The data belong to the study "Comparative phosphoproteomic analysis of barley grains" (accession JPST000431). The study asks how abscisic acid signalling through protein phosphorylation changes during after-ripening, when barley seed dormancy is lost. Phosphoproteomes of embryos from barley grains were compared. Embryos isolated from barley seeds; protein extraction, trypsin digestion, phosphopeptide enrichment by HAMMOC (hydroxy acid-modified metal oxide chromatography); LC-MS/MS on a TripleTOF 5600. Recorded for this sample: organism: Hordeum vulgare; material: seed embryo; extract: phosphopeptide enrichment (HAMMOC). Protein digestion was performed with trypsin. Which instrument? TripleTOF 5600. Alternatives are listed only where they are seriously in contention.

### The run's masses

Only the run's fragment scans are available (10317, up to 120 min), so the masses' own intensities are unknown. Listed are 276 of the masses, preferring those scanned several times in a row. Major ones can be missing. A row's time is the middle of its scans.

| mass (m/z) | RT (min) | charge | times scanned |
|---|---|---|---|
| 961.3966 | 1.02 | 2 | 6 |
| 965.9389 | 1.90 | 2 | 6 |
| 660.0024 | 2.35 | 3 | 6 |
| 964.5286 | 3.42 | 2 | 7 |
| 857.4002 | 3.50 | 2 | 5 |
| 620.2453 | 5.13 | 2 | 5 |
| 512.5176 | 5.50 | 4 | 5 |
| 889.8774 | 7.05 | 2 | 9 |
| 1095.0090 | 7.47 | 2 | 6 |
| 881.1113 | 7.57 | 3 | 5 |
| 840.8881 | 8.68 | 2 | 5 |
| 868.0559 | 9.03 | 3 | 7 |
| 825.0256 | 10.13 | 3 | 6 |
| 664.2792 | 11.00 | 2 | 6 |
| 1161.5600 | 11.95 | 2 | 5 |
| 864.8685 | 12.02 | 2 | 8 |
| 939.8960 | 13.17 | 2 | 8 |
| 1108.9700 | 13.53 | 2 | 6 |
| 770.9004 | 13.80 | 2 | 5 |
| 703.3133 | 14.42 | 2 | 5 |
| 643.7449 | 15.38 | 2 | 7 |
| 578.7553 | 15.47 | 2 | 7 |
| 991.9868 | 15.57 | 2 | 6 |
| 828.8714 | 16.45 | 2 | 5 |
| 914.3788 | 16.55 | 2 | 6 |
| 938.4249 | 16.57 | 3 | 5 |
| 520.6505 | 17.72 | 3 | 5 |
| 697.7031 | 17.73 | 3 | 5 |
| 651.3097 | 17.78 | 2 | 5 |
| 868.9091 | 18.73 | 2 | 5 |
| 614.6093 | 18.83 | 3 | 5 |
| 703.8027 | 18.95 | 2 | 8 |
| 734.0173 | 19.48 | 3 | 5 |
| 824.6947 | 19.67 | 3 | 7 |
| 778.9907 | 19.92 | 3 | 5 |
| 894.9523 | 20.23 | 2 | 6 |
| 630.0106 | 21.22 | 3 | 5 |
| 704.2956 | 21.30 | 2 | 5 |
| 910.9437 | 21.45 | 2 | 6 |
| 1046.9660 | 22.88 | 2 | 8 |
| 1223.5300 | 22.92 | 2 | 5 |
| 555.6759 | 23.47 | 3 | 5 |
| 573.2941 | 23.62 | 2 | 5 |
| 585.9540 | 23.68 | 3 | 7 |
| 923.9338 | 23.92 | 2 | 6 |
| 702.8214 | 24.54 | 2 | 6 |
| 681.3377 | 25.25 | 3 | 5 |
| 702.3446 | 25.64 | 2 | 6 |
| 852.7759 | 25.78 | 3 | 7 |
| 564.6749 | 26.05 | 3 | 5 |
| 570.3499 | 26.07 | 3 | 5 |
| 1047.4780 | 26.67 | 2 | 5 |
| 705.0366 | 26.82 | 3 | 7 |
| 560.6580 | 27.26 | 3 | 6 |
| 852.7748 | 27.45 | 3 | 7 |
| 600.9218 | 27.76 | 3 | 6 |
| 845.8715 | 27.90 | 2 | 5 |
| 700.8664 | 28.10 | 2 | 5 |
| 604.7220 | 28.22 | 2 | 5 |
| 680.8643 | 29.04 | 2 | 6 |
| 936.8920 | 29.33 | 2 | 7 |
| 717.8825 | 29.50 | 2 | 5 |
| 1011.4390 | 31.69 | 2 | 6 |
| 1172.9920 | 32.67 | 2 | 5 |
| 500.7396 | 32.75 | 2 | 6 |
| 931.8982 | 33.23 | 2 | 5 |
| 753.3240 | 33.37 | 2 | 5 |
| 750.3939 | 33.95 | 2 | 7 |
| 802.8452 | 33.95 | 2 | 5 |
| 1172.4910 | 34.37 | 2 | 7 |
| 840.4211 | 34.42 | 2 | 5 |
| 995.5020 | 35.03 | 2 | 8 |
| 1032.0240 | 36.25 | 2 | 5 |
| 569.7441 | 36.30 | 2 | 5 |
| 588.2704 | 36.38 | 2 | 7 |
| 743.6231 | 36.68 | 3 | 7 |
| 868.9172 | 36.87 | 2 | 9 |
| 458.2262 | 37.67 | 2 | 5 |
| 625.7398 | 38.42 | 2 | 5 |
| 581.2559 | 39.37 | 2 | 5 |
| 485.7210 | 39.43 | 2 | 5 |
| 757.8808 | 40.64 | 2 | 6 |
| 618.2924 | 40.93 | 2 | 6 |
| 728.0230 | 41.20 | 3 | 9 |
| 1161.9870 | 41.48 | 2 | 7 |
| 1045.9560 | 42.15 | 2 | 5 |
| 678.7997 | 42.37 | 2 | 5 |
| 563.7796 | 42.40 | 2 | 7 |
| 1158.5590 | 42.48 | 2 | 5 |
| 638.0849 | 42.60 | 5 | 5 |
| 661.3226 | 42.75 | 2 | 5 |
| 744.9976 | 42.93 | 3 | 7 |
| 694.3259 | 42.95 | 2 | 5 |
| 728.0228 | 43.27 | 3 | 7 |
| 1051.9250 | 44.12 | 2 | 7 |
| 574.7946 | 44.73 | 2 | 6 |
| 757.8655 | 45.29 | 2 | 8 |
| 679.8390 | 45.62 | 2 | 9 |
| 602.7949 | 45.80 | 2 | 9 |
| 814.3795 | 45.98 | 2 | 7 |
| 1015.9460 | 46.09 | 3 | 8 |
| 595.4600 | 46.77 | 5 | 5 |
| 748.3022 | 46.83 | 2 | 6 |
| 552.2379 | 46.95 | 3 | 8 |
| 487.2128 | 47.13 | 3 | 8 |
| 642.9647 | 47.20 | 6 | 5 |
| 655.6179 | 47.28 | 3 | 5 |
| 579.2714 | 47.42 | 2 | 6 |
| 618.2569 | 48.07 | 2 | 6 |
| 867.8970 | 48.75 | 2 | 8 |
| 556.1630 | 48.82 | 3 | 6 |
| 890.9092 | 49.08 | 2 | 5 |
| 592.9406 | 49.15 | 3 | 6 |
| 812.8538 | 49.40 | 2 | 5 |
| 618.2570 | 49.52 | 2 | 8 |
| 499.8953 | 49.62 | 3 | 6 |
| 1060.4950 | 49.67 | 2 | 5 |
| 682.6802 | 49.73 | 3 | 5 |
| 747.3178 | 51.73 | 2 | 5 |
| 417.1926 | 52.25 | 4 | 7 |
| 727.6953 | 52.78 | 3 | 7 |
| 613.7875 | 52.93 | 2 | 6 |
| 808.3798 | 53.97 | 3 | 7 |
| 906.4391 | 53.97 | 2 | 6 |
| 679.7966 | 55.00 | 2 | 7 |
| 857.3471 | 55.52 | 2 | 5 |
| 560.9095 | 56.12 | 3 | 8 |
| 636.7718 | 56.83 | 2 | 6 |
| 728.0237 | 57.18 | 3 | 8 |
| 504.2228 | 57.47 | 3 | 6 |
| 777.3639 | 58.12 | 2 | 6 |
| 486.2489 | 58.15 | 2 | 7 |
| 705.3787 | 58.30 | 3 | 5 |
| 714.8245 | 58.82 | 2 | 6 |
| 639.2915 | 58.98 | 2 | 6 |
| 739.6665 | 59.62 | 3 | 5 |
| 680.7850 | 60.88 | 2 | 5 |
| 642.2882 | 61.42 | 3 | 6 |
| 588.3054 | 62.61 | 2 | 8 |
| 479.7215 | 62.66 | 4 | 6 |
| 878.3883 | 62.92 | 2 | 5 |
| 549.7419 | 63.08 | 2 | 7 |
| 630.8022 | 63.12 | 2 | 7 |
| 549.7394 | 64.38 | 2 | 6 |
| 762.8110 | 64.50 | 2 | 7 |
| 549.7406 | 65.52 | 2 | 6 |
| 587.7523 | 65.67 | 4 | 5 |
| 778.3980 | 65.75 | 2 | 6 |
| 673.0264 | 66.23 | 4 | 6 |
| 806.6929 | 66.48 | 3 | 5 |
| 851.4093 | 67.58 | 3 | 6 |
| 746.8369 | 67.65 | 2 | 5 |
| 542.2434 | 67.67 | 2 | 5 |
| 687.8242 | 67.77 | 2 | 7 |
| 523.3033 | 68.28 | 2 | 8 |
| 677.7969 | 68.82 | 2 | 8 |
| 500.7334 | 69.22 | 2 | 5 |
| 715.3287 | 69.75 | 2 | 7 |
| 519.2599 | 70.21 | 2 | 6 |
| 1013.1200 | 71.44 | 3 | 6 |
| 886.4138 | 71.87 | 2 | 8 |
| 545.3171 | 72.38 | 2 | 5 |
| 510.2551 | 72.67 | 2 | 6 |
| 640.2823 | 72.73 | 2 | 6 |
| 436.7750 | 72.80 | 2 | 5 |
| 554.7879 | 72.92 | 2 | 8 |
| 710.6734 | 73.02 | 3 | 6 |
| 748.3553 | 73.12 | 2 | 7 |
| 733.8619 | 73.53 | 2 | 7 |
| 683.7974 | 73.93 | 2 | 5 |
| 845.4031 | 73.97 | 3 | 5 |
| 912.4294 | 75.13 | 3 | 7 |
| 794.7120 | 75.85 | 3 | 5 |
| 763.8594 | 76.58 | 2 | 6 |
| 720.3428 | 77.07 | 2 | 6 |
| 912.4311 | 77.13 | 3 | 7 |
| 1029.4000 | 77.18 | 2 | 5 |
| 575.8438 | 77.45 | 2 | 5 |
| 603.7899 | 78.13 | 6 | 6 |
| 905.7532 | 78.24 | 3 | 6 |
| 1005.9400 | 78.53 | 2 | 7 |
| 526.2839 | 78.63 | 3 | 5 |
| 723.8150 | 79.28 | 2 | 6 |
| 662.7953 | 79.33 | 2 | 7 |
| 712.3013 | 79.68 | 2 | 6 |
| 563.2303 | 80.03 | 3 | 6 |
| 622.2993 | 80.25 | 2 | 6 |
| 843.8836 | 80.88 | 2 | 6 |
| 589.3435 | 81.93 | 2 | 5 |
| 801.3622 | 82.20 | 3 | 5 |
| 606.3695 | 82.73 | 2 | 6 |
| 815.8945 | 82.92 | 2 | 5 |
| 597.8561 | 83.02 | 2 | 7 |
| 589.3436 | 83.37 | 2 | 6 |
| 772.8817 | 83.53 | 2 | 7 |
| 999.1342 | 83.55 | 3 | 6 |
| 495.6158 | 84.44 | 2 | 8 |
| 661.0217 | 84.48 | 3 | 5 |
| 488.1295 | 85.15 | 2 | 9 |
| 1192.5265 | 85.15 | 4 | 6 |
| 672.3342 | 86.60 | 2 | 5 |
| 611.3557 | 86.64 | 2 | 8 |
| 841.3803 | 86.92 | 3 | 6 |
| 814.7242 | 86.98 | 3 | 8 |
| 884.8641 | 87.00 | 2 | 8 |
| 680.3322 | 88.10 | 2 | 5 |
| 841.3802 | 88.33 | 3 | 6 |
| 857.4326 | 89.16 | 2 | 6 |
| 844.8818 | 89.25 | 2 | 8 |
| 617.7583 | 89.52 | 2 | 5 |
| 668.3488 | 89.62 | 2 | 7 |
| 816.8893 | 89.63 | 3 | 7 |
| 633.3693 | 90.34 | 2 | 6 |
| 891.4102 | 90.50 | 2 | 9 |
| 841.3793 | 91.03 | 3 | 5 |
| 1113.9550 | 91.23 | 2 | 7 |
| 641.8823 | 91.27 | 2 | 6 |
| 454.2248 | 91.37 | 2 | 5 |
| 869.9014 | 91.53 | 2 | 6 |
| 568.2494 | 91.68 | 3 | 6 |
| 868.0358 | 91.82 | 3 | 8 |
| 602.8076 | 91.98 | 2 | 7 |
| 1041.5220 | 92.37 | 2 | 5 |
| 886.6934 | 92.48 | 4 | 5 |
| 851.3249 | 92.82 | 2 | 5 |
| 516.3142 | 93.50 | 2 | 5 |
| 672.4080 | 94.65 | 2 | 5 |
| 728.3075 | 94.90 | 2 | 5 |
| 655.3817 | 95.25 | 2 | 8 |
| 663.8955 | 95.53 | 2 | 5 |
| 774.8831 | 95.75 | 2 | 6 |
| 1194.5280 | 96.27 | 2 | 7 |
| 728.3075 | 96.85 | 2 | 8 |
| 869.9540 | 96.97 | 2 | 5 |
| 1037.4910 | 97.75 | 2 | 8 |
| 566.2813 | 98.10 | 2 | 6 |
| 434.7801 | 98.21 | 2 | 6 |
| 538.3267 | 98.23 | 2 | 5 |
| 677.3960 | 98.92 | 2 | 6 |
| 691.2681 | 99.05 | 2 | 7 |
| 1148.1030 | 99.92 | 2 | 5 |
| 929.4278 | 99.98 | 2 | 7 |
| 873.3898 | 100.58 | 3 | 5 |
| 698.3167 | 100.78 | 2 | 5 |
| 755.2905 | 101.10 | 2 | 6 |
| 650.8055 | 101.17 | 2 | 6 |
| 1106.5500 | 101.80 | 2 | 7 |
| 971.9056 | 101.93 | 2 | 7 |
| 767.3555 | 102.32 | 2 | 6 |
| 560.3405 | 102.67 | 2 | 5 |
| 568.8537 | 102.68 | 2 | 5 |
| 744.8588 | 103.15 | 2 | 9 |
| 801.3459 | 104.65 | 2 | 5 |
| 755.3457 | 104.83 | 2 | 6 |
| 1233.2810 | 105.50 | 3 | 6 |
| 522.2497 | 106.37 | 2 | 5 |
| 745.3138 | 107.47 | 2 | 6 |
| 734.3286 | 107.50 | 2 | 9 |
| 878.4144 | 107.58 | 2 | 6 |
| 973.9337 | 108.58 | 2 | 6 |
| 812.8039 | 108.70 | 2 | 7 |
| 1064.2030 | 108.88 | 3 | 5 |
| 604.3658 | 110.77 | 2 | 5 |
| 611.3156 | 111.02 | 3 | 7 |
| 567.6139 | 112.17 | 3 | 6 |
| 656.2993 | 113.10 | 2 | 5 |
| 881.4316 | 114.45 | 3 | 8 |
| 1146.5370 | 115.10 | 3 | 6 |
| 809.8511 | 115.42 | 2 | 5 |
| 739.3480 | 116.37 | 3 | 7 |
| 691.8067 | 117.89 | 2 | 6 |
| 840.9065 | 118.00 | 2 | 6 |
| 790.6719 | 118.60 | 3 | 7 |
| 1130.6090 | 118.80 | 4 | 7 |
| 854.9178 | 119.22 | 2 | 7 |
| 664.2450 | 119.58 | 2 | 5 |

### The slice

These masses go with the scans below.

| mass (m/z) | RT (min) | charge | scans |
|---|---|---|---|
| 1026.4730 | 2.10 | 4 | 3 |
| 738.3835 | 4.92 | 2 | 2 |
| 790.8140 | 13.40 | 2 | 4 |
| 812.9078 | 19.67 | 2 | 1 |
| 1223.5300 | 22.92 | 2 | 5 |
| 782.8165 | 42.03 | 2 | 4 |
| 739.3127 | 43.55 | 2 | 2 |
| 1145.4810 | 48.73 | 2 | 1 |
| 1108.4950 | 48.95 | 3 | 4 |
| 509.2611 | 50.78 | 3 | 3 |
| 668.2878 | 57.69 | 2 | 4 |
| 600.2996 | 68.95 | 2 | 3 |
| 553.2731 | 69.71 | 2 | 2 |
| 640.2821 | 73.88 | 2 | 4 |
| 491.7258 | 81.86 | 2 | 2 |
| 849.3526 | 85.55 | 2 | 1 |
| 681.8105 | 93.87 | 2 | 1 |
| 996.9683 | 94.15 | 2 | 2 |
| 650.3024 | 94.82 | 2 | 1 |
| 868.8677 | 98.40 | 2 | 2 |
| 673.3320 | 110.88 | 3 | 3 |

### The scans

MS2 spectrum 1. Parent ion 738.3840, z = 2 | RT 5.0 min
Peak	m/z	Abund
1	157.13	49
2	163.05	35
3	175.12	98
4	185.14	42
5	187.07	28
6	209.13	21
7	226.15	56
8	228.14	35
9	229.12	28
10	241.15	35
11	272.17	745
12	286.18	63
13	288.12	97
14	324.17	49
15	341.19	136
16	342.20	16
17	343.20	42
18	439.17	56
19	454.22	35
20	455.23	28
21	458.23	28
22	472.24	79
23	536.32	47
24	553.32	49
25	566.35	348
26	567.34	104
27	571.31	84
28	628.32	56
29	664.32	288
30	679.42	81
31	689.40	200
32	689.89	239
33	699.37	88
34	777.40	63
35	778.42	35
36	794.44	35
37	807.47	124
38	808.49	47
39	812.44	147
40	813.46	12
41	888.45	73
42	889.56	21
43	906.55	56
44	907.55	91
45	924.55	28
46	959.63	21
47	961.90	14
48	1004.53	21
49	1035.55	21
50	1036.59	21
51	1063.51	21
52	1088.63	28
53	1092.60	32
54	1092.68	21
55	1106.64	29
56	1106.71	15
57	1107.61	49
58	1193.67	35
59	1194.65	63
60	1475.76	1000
Putative peptide: ALTGEVQLPKS[+79.9663]PR
Confidence: 0.99
Other candidates: none in contention
Peak annotations: 1475.76 precursor | 272.17 y2 | 566.35 y5-H3PO4 | 664.32 y5 | 689.40 precursor-H3PO4++ | 812.44 b8 | 341.19 y3-H3PO4 | 807.47 y7-H3PO4 | 175.12 y1 | 699.37 b7 | 571.31 b6 | 679.42 y6-H3PO4 | 472.24 b5 | 888.45 y7-NH3 | 777.40 y6 | 286.18 b3 | 906.55 y8-H3PO4 | 226.15 int. PK | 439.17 y3 | 343.20 b4 | 228.14 int. VQ | 454.22 b5-H2O | 794.44 b8-H2O | 1193.67 y11-H3PO4 | 1092.60 y10-H3PO4 | 187.07 int. GE | 229.12 int. EV | 1004.53 y8

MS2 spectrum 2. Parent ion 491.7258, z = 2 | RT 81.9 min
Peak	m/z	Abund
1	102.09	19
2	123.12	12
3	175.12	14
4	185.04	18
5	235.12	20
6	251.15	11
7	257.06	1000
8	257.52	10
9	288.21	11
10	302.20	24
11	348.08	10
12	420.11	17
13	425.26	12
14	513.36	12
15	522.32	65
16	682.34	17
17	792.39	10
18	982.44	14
Putative peptide: GDQC[+57.0215]PHLR
Confidence: 0.90
Other candidates: none in contention
Peak annotations: 522.32 y4 | 682.34 y5 | 175.12 y1 | 425.26 y3 | 288.21 y2

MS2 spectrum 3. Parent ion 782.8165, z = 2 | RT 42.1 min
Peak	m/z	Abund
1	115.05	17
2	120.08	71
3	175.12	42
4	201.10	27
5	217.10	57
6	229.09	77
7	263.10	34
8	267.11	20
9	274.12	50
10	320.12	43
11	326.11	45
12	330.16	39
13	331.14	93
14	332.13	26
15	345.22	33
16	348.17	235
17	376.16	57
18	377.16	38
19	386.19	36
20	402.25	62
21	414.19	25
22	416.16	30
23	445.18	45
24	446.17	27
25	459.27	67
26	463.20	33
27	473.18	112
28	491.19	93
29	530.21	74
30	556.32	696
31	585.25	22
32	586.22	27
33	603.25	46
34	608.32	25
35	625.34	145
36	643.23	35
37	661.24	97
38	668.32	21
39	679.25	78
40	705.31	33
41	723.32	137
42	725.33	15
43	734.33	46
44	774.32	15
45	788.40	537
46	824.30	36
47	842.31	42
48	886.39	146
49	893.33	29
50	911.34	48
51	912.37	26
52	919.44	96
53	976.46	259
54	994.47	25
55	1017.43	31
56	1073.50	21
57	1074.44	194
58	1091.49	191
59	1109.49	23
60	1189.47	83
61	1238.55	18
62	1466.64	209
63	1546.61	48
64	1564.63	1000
Putative peptide: GGGGFDGMYS[+79.9663]PGGGLR
Confidence: 0.99
Other candidates: none in contention
Peak annotations: 1564.63 precursor | 556.32 y6 | 788.40 y8-H3PO4 | 976.46 y10-H3PO4 | 348.17 a5 | 1074.44 y10 | 1091.49 y11-H3PO4 | 886.39 y8 | 625.34 y7-H3PO4 | 723.32 y7 | 473.18 b6-H2O | 661.24 b8-H2O | 919.44 y9-H3PO4 | 491.19 b6 | 1189.47 y11 | 679.25 b8 | 229.09 b4 | 530.21 b7-H2O | 120.08 imm(F) | 459.27 y5 | 402.25 y4 | 376.16 b5 | 911.34 b10-H3PO4 | 320.12 int. GFD | 842.31 b9 | 175.12 y1 | 824.30 b9-H2O | 263.10 int. FD | 463.20 a6 | 705.31 y7-H2O | 345.22 y3 | 1017.43 y9 | 1238.55 y12-H3PO4 | 115.05 b2

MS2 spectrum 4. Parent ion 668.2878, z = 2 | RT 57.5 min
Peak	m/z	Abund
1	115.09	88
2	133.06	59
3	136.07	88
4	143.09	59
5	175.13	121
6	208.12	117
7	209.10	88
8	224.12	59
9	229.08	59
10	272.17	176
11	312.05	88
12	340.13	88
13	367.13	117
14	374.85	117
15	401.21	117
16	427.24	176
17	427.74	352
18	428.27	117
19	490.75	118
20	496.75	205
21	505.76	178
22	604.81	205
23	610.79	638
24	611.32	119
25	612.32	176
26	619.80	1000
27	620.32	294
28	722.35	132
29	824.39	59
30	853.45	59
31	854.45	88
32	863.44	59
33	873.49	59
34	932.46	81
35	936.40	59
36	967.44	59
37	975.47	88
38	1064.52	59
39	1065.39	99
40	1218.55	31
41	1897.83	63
Putative peptide: [+42.0106]-ADSS[+79.9663]PQAERPR
Confidence: 0.80
Other candidates: [+42.0106]-ADS[+79.9663]SPQAERPR [0.10]
Peak annotations (first sequence): 272.17 y2 | 427.24 y7++ | 611.32 y5-NH3 | 428.27 y3 | 229.08 b2 | 853.45 y7

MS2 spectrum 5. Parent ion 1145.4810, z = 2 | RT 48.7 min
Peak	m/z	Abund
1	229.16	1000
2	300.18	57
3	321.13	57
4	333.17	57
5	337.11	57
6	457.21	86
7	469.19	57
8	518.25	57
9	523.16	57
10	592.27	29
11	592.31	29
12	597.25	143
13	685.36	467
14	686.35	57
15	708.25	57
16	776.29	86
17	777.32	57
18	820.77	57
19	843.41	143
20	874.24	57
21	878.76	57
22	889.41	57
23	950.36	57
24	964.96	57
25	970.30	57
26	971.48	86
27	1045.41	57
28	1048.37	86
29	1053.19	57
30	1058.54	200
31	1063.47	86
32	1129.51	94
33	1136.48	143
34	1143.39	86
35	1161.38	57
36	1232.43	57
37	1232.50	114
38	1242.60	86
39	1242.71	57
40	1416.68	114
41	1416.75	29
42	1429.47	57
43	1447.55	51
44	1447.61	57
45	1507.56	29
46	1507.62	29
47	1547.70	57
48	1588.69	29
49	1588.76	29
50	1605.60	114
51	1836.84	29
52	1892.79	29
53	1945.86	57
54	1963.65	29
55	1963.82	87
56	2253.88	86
Putative peptide: NAS[+79.9663]TSSDMSSLASQGTPSNSAPL
Confidence: 0.25
Other candidates: NASTSS[+79.9663]DMSSLASQGTPSNSAPL [0.20]; NASTS[+79.9663]SDMSSLASQGTPSNSAPL [0.20]; NASTSSDMS[+79.9663]SLASQGTPSNSAPL [0.10]
Peak annotations (first sequence): 229.16 y2 | 685.36 y7 | 843.41 y9 | 1136.48 precursor-H2O++ | 1416.68 y15 | 1605.60 b16 | 1963.82 b21-H3PO4 | 457.21 int. PSNSA | 776.29 b8-H3PO4 | 971.48 y10 | 1143.39 b11-H2O | 523.16 b5-H2O | 950.36 b10-H3PO4 | 1232.43 b12 | 1447.55 b14 | 1507.62 b16-H3PO4 | 1836.84 y19 | 1892.79 b20-H3PO4

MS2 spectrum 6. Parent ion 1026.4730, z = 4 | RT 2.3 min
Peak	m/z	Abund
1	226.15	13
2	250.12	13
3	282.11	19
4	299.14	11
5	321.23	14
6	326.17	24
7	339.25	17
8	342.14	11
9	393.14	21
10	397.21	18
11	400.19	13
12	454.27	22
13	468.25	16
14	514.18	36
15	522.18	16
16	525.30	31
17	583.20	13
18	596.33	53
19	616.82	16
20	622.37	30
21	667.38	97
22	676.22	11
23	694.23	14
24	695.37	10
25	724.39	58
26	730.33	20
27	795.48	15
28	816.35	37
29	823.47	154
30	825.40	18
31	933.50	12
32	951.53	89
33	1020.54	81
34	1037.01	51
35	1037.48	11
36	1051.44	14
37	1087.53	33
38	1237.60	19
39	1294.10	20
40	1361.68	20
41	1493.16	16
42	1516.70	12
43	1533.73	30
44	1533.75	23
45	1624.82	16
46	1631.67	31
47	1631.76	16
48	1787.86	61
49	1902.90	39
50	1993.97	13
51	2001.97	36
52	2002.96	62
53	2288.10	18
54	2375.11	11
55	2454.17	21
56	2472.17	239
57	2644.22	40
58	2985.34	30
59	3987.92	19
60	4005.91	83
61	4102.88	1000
Putative peptide: no peptide assigned

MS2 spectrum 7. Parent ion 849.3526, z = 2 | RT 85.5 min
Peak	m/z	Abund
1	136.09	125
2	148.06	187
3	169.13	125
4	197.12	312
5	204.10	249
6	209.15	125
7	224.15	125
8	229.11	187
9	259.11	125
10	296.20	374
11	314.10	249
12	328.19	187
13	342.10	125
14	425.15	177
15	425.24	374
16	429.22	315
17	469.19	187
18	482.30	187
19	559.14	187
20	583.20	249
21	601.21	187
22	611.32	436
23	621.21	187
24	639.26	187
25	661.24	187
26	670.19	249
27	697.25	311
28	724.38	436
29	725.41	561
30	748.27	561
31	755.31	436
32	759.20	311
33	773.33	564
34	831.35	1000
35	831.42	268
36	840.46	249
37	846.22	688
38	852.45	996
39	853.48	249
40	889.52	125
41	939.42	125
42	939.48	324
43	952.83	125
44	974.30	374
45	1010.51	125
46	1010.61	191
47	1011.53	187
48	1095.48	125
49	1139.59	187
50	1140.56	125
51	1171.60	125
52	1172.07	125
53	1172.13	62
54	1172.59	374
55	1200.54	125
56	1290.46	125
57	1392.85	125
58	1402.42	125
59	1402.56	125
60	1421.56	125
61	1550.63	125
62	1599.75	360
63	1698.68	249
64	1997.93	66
Putative peptide: PVVEWLQSAES[+79.9663]DEE
Confidence: 0.98
Other candidates: none in contention
Peak annotations: 852.45 b7 | 846.22 y7 | 748.27 y7-H3PO4 | 611.32 b5 | 296.20 b3 | 425.24 b4 | 974.30 y8 | 939.48 b8 | 197.12 b2 | 759.20 y6 | 1139.59 b10 | 148.06 y1 | 559.14 y4 | 661.24 y6-H3PO4 | 169.13 a2 | 1010.51 b9 | 1550.63 b13

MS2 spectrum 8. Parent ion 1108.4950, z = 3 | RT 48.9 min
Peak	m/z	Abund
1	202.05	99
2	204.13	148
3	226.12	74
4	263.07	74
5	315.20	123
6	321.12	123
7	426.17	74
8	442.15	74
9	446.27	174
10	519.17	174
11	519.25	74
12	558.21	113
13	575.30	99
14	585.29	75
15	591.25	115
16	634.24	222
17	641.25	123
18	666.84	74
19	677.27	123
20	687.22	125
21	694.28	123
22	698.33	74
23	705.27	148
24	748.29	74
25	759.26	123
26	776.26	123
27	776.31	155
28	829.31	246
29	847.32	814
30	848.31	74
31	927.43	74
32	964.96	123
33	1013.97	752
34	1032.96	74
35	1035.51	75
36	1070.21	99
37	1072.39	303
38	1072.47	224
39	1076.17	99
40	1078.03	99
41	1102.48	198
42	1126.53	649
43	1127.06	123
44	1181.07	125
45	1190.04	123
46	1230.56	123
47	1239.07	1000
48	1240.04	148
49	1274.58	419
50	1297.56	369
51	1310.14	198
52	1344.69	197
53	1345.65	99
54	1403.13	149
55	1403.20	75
Putative peptide: AM[+15.9949]DGQDAAAPQPGAPPHPSS[+79.9663]PLTQQAMELEGK
Confidence: 0.65
Other candidates: AM[+15.9949]DGQDAAAPQPGAPPHPS[+79.9663]SPLTQQAMELEGK [0.20]
Peak annotations (first sequence): 1239.07 y23++ | 847.32 b9 | 1013.97 y18++ | 1126.53 y21++ | 1274.58 y24++ | 1297.56 b14 | 829.31 b9-H2O | 1102.48 precursor-H2O+++ | 1344.69 y12 | 446.27 y4 | 1403.13 y27++ | 204.13 y2 | 641.25 b7-CH4SO | 759.26 b8-NH3 | 1230.56 y23-NH3++ | 575.30 y5 | 1345.65 y26++ | 226.12 int. PQ

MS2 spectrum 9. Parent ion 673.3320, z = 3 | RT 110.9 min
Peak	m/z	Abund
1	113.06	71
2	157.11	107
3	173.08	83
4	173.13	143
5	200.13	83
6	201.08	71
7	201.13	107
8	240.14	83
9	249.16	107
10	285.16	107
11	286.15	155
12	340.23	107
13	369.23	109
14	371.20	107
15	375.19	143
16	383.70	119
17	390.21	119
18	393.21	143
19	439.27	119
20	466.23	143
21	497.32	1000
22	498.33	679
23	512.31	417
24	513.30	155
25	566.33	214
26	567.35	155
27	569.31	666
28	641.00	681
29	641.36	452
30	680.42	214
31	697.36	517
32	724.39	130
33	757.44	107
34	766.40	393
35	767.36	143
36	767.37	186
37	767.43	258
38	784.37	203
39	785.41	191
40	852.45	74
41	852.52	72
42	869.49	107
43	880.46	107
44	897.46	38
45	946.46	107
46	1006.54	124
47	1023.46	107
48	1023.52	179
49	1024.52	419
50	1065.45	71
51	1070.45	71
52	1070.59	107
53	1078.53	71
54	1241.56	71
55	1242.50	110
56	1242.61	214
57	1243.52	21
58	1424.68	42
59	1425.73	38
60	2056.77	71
Putative peptide: RQNLGQSLGDGDIS[+79.9663]PPRK
Confidence: 0.80
Other candidates: RQNLGQS[+79.9663]LGDGDISPPRK [0.10]
Peak annotations (first sequence): 497.32 y4 | 569.31 b5 | 697.36 b6 | 766.40 b7-H2O | 566.33 y5-H3PO4 | 767.37 b7-NH3 | 1023.52 y10-H3PO4 | 383.70 b7-H2O++ | 249.16 y4++ | 285.16 b2 | 880.46 b8-NH3 | 1241.56 b12

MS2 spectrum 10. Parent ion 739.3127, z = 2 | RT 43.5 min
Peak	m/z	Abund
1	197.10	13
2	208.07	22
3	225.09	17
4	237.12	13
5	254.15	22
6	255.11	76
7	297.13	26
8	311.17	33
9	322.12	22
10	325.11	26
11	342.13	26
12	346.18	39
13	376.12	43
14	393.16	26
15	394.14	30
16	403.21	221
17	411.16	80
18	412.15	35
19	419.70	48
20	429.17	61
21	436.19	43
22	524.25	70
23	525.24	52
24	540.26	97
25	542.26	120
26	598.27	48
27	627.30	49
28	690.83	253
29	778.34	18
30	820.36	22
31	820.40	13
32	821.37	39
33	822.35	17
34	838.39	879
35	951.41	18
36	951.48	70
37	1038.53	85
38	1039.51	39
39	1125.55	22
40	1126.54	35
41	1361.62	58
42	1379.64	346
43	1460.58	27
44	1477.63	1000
Putative peptide: ANS[+79.9663]SSLPNSHGGGGR
Confidence: 0.85
Other candidates: ANSS[+79.9663]SLPNSHGGGGR [0.10]; ANSSS[+79.9663]LPNSHGGGGR [0.05]
Peak annotations (first sequence): 1477.63 precursor | 838.39 y9 | 403.21 y5 | 542.26 b6-H3PO4 | 540.26 y6 | 255.11 b3-H3PO4 | 951.48 y10 | 429.17 b5-H3PO4 | 627.30 y7 | 419.70 y9++ | 821.37 y9-NH3 | 346.18 y4 | 342.13 b4-H3PO4 | 1125.55 y12

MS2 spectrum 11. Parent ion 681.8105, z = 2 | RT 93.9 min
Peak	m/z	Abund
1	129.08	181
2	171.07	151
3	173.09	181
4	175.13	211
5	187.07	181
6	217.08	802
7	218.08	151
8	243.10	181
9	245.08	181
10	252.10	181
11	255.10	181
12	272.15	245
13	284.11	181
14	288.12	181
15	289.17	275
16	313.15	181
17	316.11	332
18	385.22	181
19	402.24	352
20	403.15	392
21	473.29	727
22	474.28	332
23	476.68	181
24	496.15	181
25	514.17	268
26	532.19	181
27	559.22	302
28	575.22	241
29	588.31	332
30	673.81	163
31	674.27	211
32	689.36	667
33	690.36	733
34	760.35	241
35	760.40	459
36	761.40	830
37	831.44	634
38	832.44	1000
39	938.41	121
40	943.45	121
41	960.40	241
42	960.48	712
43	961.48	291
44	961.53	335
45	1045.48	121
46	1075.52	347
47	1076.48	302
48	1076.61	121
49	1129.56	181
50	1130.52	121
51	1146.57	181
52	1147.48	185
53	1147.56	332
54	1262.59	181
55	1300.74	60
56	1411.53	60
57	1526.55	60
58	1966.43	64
Putative peptide: TDADEAATDAINR
Confidence: 0.99
Other candidates: none in contention
Peak annotations: 217.08 b2 | 473.29 y4 | 960.48 y9 | 689.36 y6 | 831.44 y8 | 760.40 y7 | 403.15 b4 | 402.24 y3 | 1075.52 y10 | 588.31 y5 | 289.17 y2 | 514.17 b5-H2O | 674.27 b7 | 245.08 int. DE | 173.09 int. AT | 288.12 b3 | 385.22 y3-NH3 | 532.19 b5 | 943.45 y9-NH3

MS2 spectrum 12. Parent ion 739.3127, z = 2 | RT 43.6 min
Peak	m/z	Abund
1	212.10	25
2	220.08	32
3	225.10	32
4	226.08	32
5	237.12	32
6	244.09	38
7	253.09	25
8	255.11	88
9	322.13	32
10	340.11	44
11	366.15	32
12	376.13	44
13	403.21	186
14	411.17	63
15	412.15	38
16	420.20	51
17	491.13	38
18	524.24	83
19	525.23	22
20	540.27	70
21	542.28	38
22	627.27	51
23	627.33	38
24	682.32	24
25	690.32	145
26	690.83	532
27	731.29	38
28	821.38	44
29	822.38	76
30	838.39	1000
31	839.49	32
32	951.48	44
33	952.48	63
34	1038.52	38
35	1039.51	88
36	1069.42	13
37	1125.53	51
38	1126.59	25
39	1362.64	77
Same precursor as scan 10 and at about the same time. Shared peaks include that scan's y5, y6, y9, y10 and y12.
Putative peptide: ANS[+79.9663]SSLPNSHGGGGR
Confidence: 0.85
Other candidates: ANSS[+79.9663]SLPNSHGGGGR [0.05]
Peak annotations (first sequence): 838.39 y9 | 403.21 y5 | 690.32 precursor-H3PO4++ | 255.11 b3-H3PO4 | 540.27 y6 | 1125.53 y12 | 821.38 y9-NH3 | 951.48 y10 | 1038.52 y11 | 225.10 int. SH

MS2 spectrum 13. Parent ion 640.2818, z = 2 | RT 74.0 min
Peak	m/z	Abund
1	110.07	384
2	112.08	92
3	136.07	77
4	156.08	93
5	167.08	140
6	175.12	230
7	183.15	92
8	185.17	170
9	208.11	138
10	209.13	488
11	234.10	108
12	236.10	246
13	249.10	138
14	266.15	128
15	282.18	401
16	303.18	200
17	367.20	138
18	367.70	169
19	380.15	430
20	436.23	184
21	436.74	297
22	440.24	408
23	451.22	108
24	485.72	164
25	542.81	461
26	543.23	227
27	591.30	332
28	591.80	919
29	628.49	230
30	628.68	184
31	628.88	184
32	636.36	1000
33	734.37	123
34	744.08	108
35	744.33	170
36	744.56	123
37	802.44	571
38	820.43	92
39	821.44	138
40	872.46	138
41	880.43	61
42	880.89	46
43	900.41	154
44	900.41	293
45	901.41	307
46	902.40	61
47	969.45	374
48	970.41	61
Putative peptide: LVS[+79.9663]PS[+79.9663]PVHQR
Confidence: 0.99
Other candidates: none in contention
Peak annotations: 636.36 y5 | 802.44 y7-H3PO4 | 380.15 b3 | 440.24 y3 | 282.18 b3-H3PO4 | 110.07 imm(H) | 969.45 y8-H3PO4 | 591.30 precursor-H3PO4++ | 175.12 y1 | 303.18 y2 | 185.17 a2 | 900.41 y7

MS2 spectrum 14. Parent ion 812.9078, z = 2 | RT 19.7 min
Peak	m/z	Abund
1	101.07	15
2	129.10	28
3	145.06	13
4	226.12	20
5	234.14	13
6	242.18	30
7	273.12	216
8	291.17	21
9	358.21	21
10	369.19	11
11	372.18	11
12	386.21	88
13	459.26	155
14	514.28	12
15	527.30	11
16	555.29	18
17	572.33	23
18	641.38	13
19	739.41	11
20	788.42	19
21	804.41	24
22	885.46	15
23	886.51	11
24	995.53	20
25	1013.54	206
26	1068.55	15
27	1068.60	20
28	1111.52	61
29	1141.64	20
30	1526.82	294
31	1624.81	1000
Putative peptide: SGQLKPQFS[+79.9663]LPAGSK
Confidence: 0.99
Other candidates: none in contention
Peak annotations: 1624.81 precursor | 273.12 b3 | 1013.54 y10-H3PO4 | 459.26 y5 | 386.21 b4 | 1111.52 y10 | 129.10 y1-H2O | 804.41 precursor-NH3++ | 572.33 y6 | 291.17 y3 | 1141.64 y11-H3PO4 | 1068.60 b10-H3PO4 | 788.42 y8-H3PO4 | 145.06 b2 | 234.14 y2 | 739.41 b7

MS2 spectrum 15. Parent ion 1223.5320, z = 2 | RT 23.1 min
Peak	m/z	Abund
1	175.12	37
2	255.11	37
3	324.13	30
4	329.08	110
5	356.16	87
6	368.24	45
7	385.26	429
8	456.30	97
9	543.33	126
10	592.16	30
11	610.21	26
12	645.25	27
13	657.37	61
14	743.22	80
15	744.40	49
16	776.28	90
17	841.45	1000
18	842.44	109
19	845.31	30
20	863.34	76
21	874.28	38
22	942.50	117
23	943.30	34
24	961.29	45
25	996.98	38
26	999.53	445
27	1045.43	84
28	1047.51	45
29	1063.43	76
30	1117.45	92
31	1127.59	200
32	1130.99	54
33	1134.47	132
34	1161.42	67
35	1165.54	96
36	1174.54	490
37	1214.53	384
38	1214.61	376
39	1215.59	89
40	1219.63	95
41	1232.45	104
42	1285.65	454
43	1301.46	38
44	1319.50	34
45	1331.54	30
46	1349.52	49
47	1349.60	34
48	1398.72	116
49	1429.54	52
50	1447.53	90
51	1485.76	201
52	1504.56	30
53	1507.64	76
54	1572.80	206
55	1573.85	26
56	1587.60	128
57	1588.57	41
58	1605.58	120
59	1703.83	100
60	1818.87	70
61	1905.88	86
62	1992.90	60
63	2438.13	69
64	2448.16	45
Putative peptide: NAST[+79.9663]SSDMSSLASQGTPSNSAPLR
Confidence: 0.35
Other candidates: NAS[+79.9663]TSSDMSSLASQGTPSNSAPLR [0.30]; NASTS[+79.9663]SDMSSLASQGTPSNSAPLR [0.25]; NASTSS[+79.9663]DMSSLASQGTPSNSAPLR [0.10]
Peak annotations (first sequence): 841.45 y8 | 1174.54 precursor-H3PO4++ | 1285.65 y13 | 999.53 y10 | 385.26 y3 | 1214.53 precursor-H2O++ | 1214.61 y12 | 1572.80 y16 | 1485.76 y15 | 1127.59 y11 | 1134.47 b12-H3PO4 | 1587.60 b16-H2O | 543.33 y5 | 1605.58 b16 | 942.50 y9 | 1398.72 y14 | 1232.45 b12 | 1703.83 y17 | 456.30 y4 | 776.28 b8-H3PO4 | 1447.53 b14 | 356.16 b4-H3PO4 | 1905.88 y19 | 743.22 b7 | 1507.64 b16-H3PO4 | 1063.43 b11-H3PO4 | 1818.87 y18 | 1161.42 b11 | 657.37 y6 | 1992.90 y20 | 1130.99 y22++ | 1429.54 b14-H2O | 744.40 y7 | 961.29 b9 | 368.24 y3-NH3 | 1588.57 b16-NH3 | 1301.46 b13-H2O | 996.98 y20++ | 175.12 y1 | 255.11 b3-H2O | 1319.50 b13 | 943.30 b9-H2O | 1504.56 b15 | 645.25 b7-H3PO4

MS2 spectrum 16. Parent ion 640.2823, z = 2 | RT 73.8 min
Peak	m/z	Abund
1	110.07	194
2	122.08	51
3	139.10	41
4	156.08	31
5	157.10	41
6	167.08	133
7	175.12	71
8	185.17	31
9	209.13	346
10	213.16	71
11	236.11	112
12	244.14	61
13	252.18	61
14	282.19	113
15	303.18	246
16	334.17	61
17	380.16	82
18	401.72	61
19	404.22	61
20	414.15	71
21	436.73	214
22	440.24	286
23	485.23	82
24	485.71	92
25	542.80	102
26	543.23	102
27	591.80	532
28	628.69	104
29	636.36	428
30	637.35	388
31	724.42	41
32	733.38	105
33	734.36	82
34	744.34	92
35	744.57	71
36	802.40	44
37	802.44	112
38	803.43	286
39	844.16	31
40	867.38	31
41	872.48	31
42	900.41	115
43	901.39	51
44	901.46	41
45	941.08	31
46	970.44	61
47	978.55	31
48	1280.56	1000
Same precursor as scan 13 and at about the same time. Shared peaks include that scan's b3, y1, y2, y3, y5 and y7.
Putative peptide: LVS[+79.9663]PS[+79.9663]PVHQR
Confidence: 0.99
Other candidates: none in contention
Peak annotations: 636.36 y5 | 440.24 y3 | 303.18 y2 | 110.07 imm(H) | 900.41 y7 | 802.44 y7-H3PO4 | 485.23 y8-H3PO4++ | 380.16 b3 | 175.12 y1 | 213.16 b2 | 401.72 y7-H3PO4++ | 185.17 a2

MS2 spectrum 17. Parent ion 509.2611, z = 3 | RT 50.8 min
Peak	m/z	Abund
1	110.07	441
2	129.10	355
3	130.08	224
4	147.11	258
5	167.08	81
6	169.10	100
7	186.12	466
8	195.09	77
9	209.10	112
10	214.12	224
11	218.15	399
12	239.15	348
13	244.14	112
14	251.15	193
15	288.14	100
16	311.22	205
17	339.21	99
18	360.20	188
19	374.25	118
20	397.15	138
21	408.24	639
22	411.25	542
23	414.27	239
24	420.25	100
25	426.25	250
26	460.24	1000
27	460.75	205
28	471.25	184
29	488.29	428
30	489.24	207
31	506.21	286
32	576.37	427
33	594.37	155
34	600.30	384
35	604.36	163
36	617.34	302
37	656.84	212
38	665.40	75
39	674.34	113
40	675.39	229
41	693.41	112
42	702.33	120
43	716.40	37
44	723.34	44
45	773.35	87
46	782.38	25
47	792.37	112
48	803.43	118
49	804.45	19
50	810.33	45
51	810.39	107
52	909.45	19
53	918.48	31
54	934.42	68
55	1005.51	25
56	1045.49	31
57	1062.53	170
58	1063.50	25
Putative peptide: NVIHGSDSVENARK
Confidence: 0.99
Other candidates: none in contention
Peak annotations: 186.12 a2 | 110.07 imm(H) | 488.29 y4 | 600.30 y11++ | 617.34 y5 | 147.11 y1 | 130.08 y1-NH3 | 214.12 b2 | 656.84 y12++ | 471.25 y13+++ | 1062.53 y10 | 397.15 int. HGSD | 803.43 y7 | 374.25 y3 | 792.37 b8-H2O | 810.39 b8 | 723.34 b7 | 716.40 y6 | 918.48 y8 | 1045.49 y10-NH3 | 782.38 a8 | 1005.51 y9 | 909.45 b9

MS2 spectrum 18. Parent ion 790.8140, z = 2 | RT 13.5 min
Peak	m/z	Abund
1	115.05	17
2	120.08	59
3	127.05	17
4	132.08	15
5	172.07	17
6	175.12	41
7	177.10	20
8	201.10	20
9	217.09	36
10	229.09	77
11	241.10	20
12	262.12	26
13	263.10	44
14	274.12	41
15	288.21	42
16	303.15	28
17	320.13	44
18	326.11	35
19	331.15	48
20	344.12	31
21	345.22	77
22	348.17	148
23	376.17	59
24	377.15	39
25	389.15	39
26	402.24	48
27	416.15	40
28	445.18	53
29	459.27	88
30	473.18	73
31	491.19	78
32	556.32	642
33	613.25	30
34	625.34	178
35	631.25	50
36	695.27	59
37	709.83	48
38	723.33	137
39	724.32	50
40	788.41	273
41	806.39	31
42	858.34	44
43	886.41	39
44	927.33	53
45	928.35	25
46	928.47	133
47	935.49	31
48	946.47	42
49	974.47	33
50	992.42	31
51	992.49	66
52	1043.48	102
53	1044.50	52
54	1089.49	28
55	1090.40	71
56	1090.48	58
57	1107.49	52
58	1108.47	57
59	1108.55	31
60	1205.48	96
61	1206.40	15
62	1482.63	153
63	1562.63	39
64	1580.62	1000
Against scan 3, the neutral mass is about 15.99 Da heavier. The peaks in common include scan 3's b4, b5, b6, y1, y3, y4, y5 and y6. Shifted by that mass: scan 3's y11 to 1205.48.
Putative peptide: GGGGFDGM[+15.9949]YS[+79.9663]PGGGLR
Confidence: 0.99
Other candidates: none in contention
Peak annotations: 1580.62 precursor | 556.32 y6 | 788.41 y8-H3PO4 | 625.34 y7-H3PO4 | 348.17 a5 | 1205.48 y11 | 459.27 y5 | 491.19 b6 | 229.09 b4 | 345.22 y3 | 473.18 b6-H2O | 376.17 b5 | 927.33 b10-H3PO4 | 1107.49 y11-H3PO4 | 631.25 b8-CH4SO | 402.24 y4 | 320.13 int. GFD | 175.12 y1 | 377.15 int. GGFD

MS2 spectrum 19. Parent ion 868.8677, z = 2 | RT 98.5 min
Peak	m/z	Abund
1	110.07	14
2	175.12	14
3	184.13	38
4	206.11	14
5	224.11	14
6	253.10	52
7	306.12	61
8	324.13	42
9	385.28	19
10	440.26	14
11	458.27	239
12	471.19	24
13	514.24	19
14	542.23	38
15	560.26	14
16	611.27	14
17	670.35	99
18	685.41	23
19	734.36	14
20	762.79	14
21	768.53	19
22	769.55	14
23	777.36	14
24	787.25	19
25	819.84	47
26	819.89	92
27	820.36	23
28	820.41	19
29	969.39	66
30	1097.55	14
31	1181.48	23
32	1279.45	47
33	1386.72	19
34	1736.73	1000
Putative peptide: HDAFASGEAT[+79.9663]PDPSVR
Confidence: 0.60
Other candidates: HDAFAS[+79.9663]GEATPDPSVR [0.30]
Peak annotations (first sequence): 1736.73 precursor | 458.27 y4 | 670.35 y6 | 819.89 precursor-H3PO4++ | 969.39 b10-H3PO4 | 306.12 b3-H2O | 1279.45 b12 | 324.13 b3 | 542.23 b5 | 471.19 b4 | 1181.48 b12-H3PO4 | 514.24 a5 | 110.07 imm(H) | 175.12 y1 | 440.26 y4-H2O | 611.27 b6-H2O

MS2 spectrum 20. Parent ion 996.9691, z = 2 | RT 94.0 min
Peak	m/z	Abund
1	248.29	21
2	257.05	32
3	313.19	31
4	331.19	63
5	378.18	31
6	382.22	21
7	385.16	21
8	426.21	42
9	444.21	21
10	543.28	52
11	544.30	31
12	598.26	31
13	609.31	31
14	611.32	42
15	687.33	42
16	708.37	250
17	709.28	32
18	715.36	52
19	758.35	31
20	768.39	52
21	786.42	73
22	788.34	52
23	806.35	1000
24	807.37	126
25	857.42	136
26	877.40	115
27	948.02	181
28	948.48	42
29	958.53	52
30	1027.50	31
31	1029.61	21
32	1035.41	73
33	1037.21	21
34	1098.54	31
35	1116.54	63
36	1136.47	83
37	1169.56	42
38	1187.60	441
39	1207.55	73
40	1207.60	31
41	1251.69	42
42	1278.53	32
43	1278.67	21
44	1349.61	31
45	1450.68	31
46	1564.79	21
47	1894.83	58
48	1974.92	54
Putative peptide: VPTSSATAAATSAAPPGGS[+79.9663]PSK
Confidence: 0.85
Other candidates: none in contention
Peak annotations: 806.35 y8 | 1187.60 b14 | 708.37 y8-H3PO4 | 857.42 b10 | 877.40 y9 | 1207.55 y13 | 331.19 y3 | 1116.54 b13 | 543.28 b6 | 715.36 b8 | 768.39 b9-H2O | 788.34 y8-H2O | 1169.56 b14-H2O | 611.32 y7-H3PO4 | 1027.50 b12-H2O | 1098.54 b13-H2O | 1349.61 y15 | 1450.68 y16

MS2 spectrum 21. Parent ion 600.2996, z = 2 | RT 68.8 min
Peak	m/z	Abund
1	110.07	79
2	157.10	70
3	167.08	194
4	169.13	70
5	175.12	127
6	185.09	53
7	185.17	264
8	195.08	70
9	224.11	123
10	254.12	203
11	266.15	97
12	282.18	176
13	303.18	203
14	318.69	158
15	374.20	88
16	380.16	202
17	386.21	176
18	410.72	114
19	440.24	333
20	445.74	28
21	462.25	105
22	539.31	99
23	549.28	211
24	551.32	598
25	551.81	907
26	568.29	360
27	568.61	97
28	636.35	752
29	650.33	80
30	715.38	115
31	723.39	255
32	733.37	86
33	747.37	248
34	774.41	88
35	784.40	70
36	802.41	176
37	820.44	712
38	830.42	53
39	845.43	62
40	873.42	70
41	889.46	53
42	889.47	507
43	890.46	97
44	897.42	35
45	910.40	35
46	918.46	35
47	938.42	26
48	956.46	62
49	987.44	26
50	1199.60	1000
Compared with scan 13, this peptide measures about 79.96 Da lighter. The peaks in common include that scan's b3, y1, y2, y3 and y5. Shifted by that mass: that scan's y7 to 820.44.
Putative peptide: LVS[+79.9663]PSPVHQR
Confidence: 0.99
Other candidates: none in contention
Peak annotations: 1199.60 precursor | 636.35 y5 | 820.44 y7 | 551.32 precursor-H3PO4++ | 889.47 y8-H3PO4 | 440.24 y3 | 723.39 y6 | 303.18 y2 | 380.16 b3 | 282.18 b3-H3PO4 | 318.69 y5++ | 175.12 y1 | 410.72 y7++ | 462.25 int. PVHQ | 539.31 y4 | 157.10 int. PS-CO | 185.09 int. PS | 897.42 b8 | 987.44 y8

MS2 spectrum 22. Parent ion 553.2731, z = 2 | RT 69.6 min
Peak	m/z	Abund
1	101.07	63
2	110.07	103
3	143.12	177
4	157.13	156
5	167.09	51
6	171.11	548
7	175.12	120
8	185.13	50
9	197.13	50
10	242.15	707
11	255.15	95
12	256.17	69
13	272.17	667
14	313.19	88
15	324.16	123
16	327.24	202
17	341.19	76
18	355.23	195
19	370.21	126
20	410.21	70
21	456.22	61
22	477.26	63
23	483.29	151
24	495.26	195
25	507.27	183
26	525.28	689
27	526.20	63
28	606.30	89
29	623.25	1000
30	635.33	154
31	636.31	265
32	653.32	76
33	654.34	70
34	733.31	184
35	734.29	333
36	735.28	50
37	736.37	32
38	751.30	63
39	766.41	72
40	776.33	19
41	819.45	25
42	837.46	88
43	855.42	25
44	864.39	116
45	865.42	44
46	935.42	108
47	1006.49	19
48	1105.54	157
Putative peptide: VAAIQPSS[+79.9663]PR
Confidence: 0.98
Other candidates: none in contention
Peak annotations: 623.25 y5 | 242.15 b3 | 525.28 y5-H3PO4 | 272.17 y2 | 171.11 b2 | 734.29 y6-NH3 | 355.23 b4 | 733.31 y6-H2O | 143.12 a2 | 157.13 int. AI-CO | 483.29 b5 | 175.12 y1 | 864.39 y7 | 935.42 y8 | 255.15 y2-NH3 | 313.19 int. AIQ | 837.46 y8-H3PO4 | 341.19 y3-H3PO4 | 766.41 y7-H3PO4 | 751.30 y6 | 526.20 y4 | 101.07 imm(Q) | 185.13 int. AI | 1006.49 y9

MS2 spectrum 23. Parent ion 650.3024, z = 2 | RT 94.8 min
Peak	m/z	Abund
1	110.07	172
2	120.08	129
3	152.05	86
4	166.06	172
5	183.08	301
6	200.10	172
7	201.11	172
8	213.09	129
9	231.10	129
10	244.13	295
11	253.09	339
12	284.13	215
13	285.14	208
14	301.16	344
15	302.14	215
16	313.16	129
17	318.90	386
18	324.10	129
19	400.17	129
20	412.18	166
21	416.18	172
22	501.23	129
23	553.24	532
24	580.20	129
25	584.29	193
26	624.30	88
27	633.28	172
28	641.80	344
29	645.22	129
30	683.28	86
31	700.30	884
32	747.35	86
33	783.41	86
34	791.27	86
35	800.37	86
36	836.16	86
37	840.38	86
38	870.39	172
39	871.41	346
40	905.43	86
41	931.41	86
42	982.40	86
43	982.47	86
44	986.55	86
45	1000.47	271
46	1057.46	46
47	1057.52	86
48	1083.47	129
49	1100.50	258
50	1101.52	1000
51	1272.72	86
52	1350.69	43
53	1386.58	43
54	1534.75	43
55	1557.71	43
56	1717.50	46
Putative peptide: AQTEAVFHDGPQ
Confidence: 0.99
Other candidates: none in contention
Peak annotations: 700.30 y6 | 553.24 y5 | 301.16 b3 | 641.80 precursor-NH3++ | 244.13 y2 | 1100.50 y10 | 200.10 b2 | 416.18 y4 | 412.18 b4-H2O | 120.08 imm(F) | 501.23 b5 | 1083.47 y10-NH3 | 683.28 y6-NH3

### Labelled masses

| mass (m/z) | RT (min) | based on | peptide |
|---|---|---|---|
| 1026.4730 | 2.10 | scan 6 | unlabelled |
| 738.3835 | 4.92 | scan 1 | ALTGEVQLPKS[+79.9663]PR |
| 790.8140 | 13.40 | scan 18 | GGGGFDGM[+15.9949]YS[+79.9663]PGGGLR |
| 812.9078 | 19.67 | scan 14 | SGQLKPQFS[+79.9663]LPAGSK |
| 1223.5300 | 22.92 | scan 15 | NAST[+79.9663]SSDMSSLASQGTPSNSAPLR (site uncertain) |
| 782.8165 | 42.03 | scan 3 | GGGGFDGMYS[+79.9663]PGGGLR |
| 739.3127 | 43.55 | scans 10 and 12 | ANS[+79.9663]SSLPNSHGGGGR (site uncertain) |
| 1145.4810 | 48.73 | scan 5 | NAS[+79.9663]TSSDMSSLASQGTPSNSAPL (only a guess) |
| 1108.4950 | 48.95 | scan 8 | AM[+15.9949]DGQDAAAPQPGAPPHPSS[+79.9663]PLTQQAMELEGK (site uncertain) |
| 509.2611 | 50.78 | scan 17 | NVIHGSDSVENARK |
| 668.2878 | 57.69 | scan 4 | [+42.0106]-ADSS[+79.9663]PQAERPR (site uncertain) |
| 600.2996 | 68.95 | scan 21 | LVS[+79.9663]PSPVHQR |
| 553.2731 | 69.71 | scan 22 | VAAIQPSS[+79.9663]PR |
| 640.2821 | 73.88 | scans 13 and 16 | LVS[+79.9663]PS[+79.9663]PVHQR |
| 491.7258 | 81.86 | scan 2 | GDQC[+57.0215]PHLR |
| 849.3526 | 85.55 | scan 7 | PVVEWLQSAES[+79.9663]DEE |
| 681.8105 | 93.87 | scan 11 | TDADEAATDAINR |
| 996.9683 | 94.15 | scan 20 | VPTSSATAAATSAAPPGGS[+79.9663]PSK |
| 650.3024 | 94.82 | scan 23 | AQTEAVFHDGPQ |
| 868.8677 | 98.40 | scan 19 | HDAFASGEAT[+79.9663]PDPSVR (site uncertain) |
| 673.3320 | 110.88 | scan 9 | RQNLGQSLGDGDIS[+79.9663]PPRK (site uncertain) |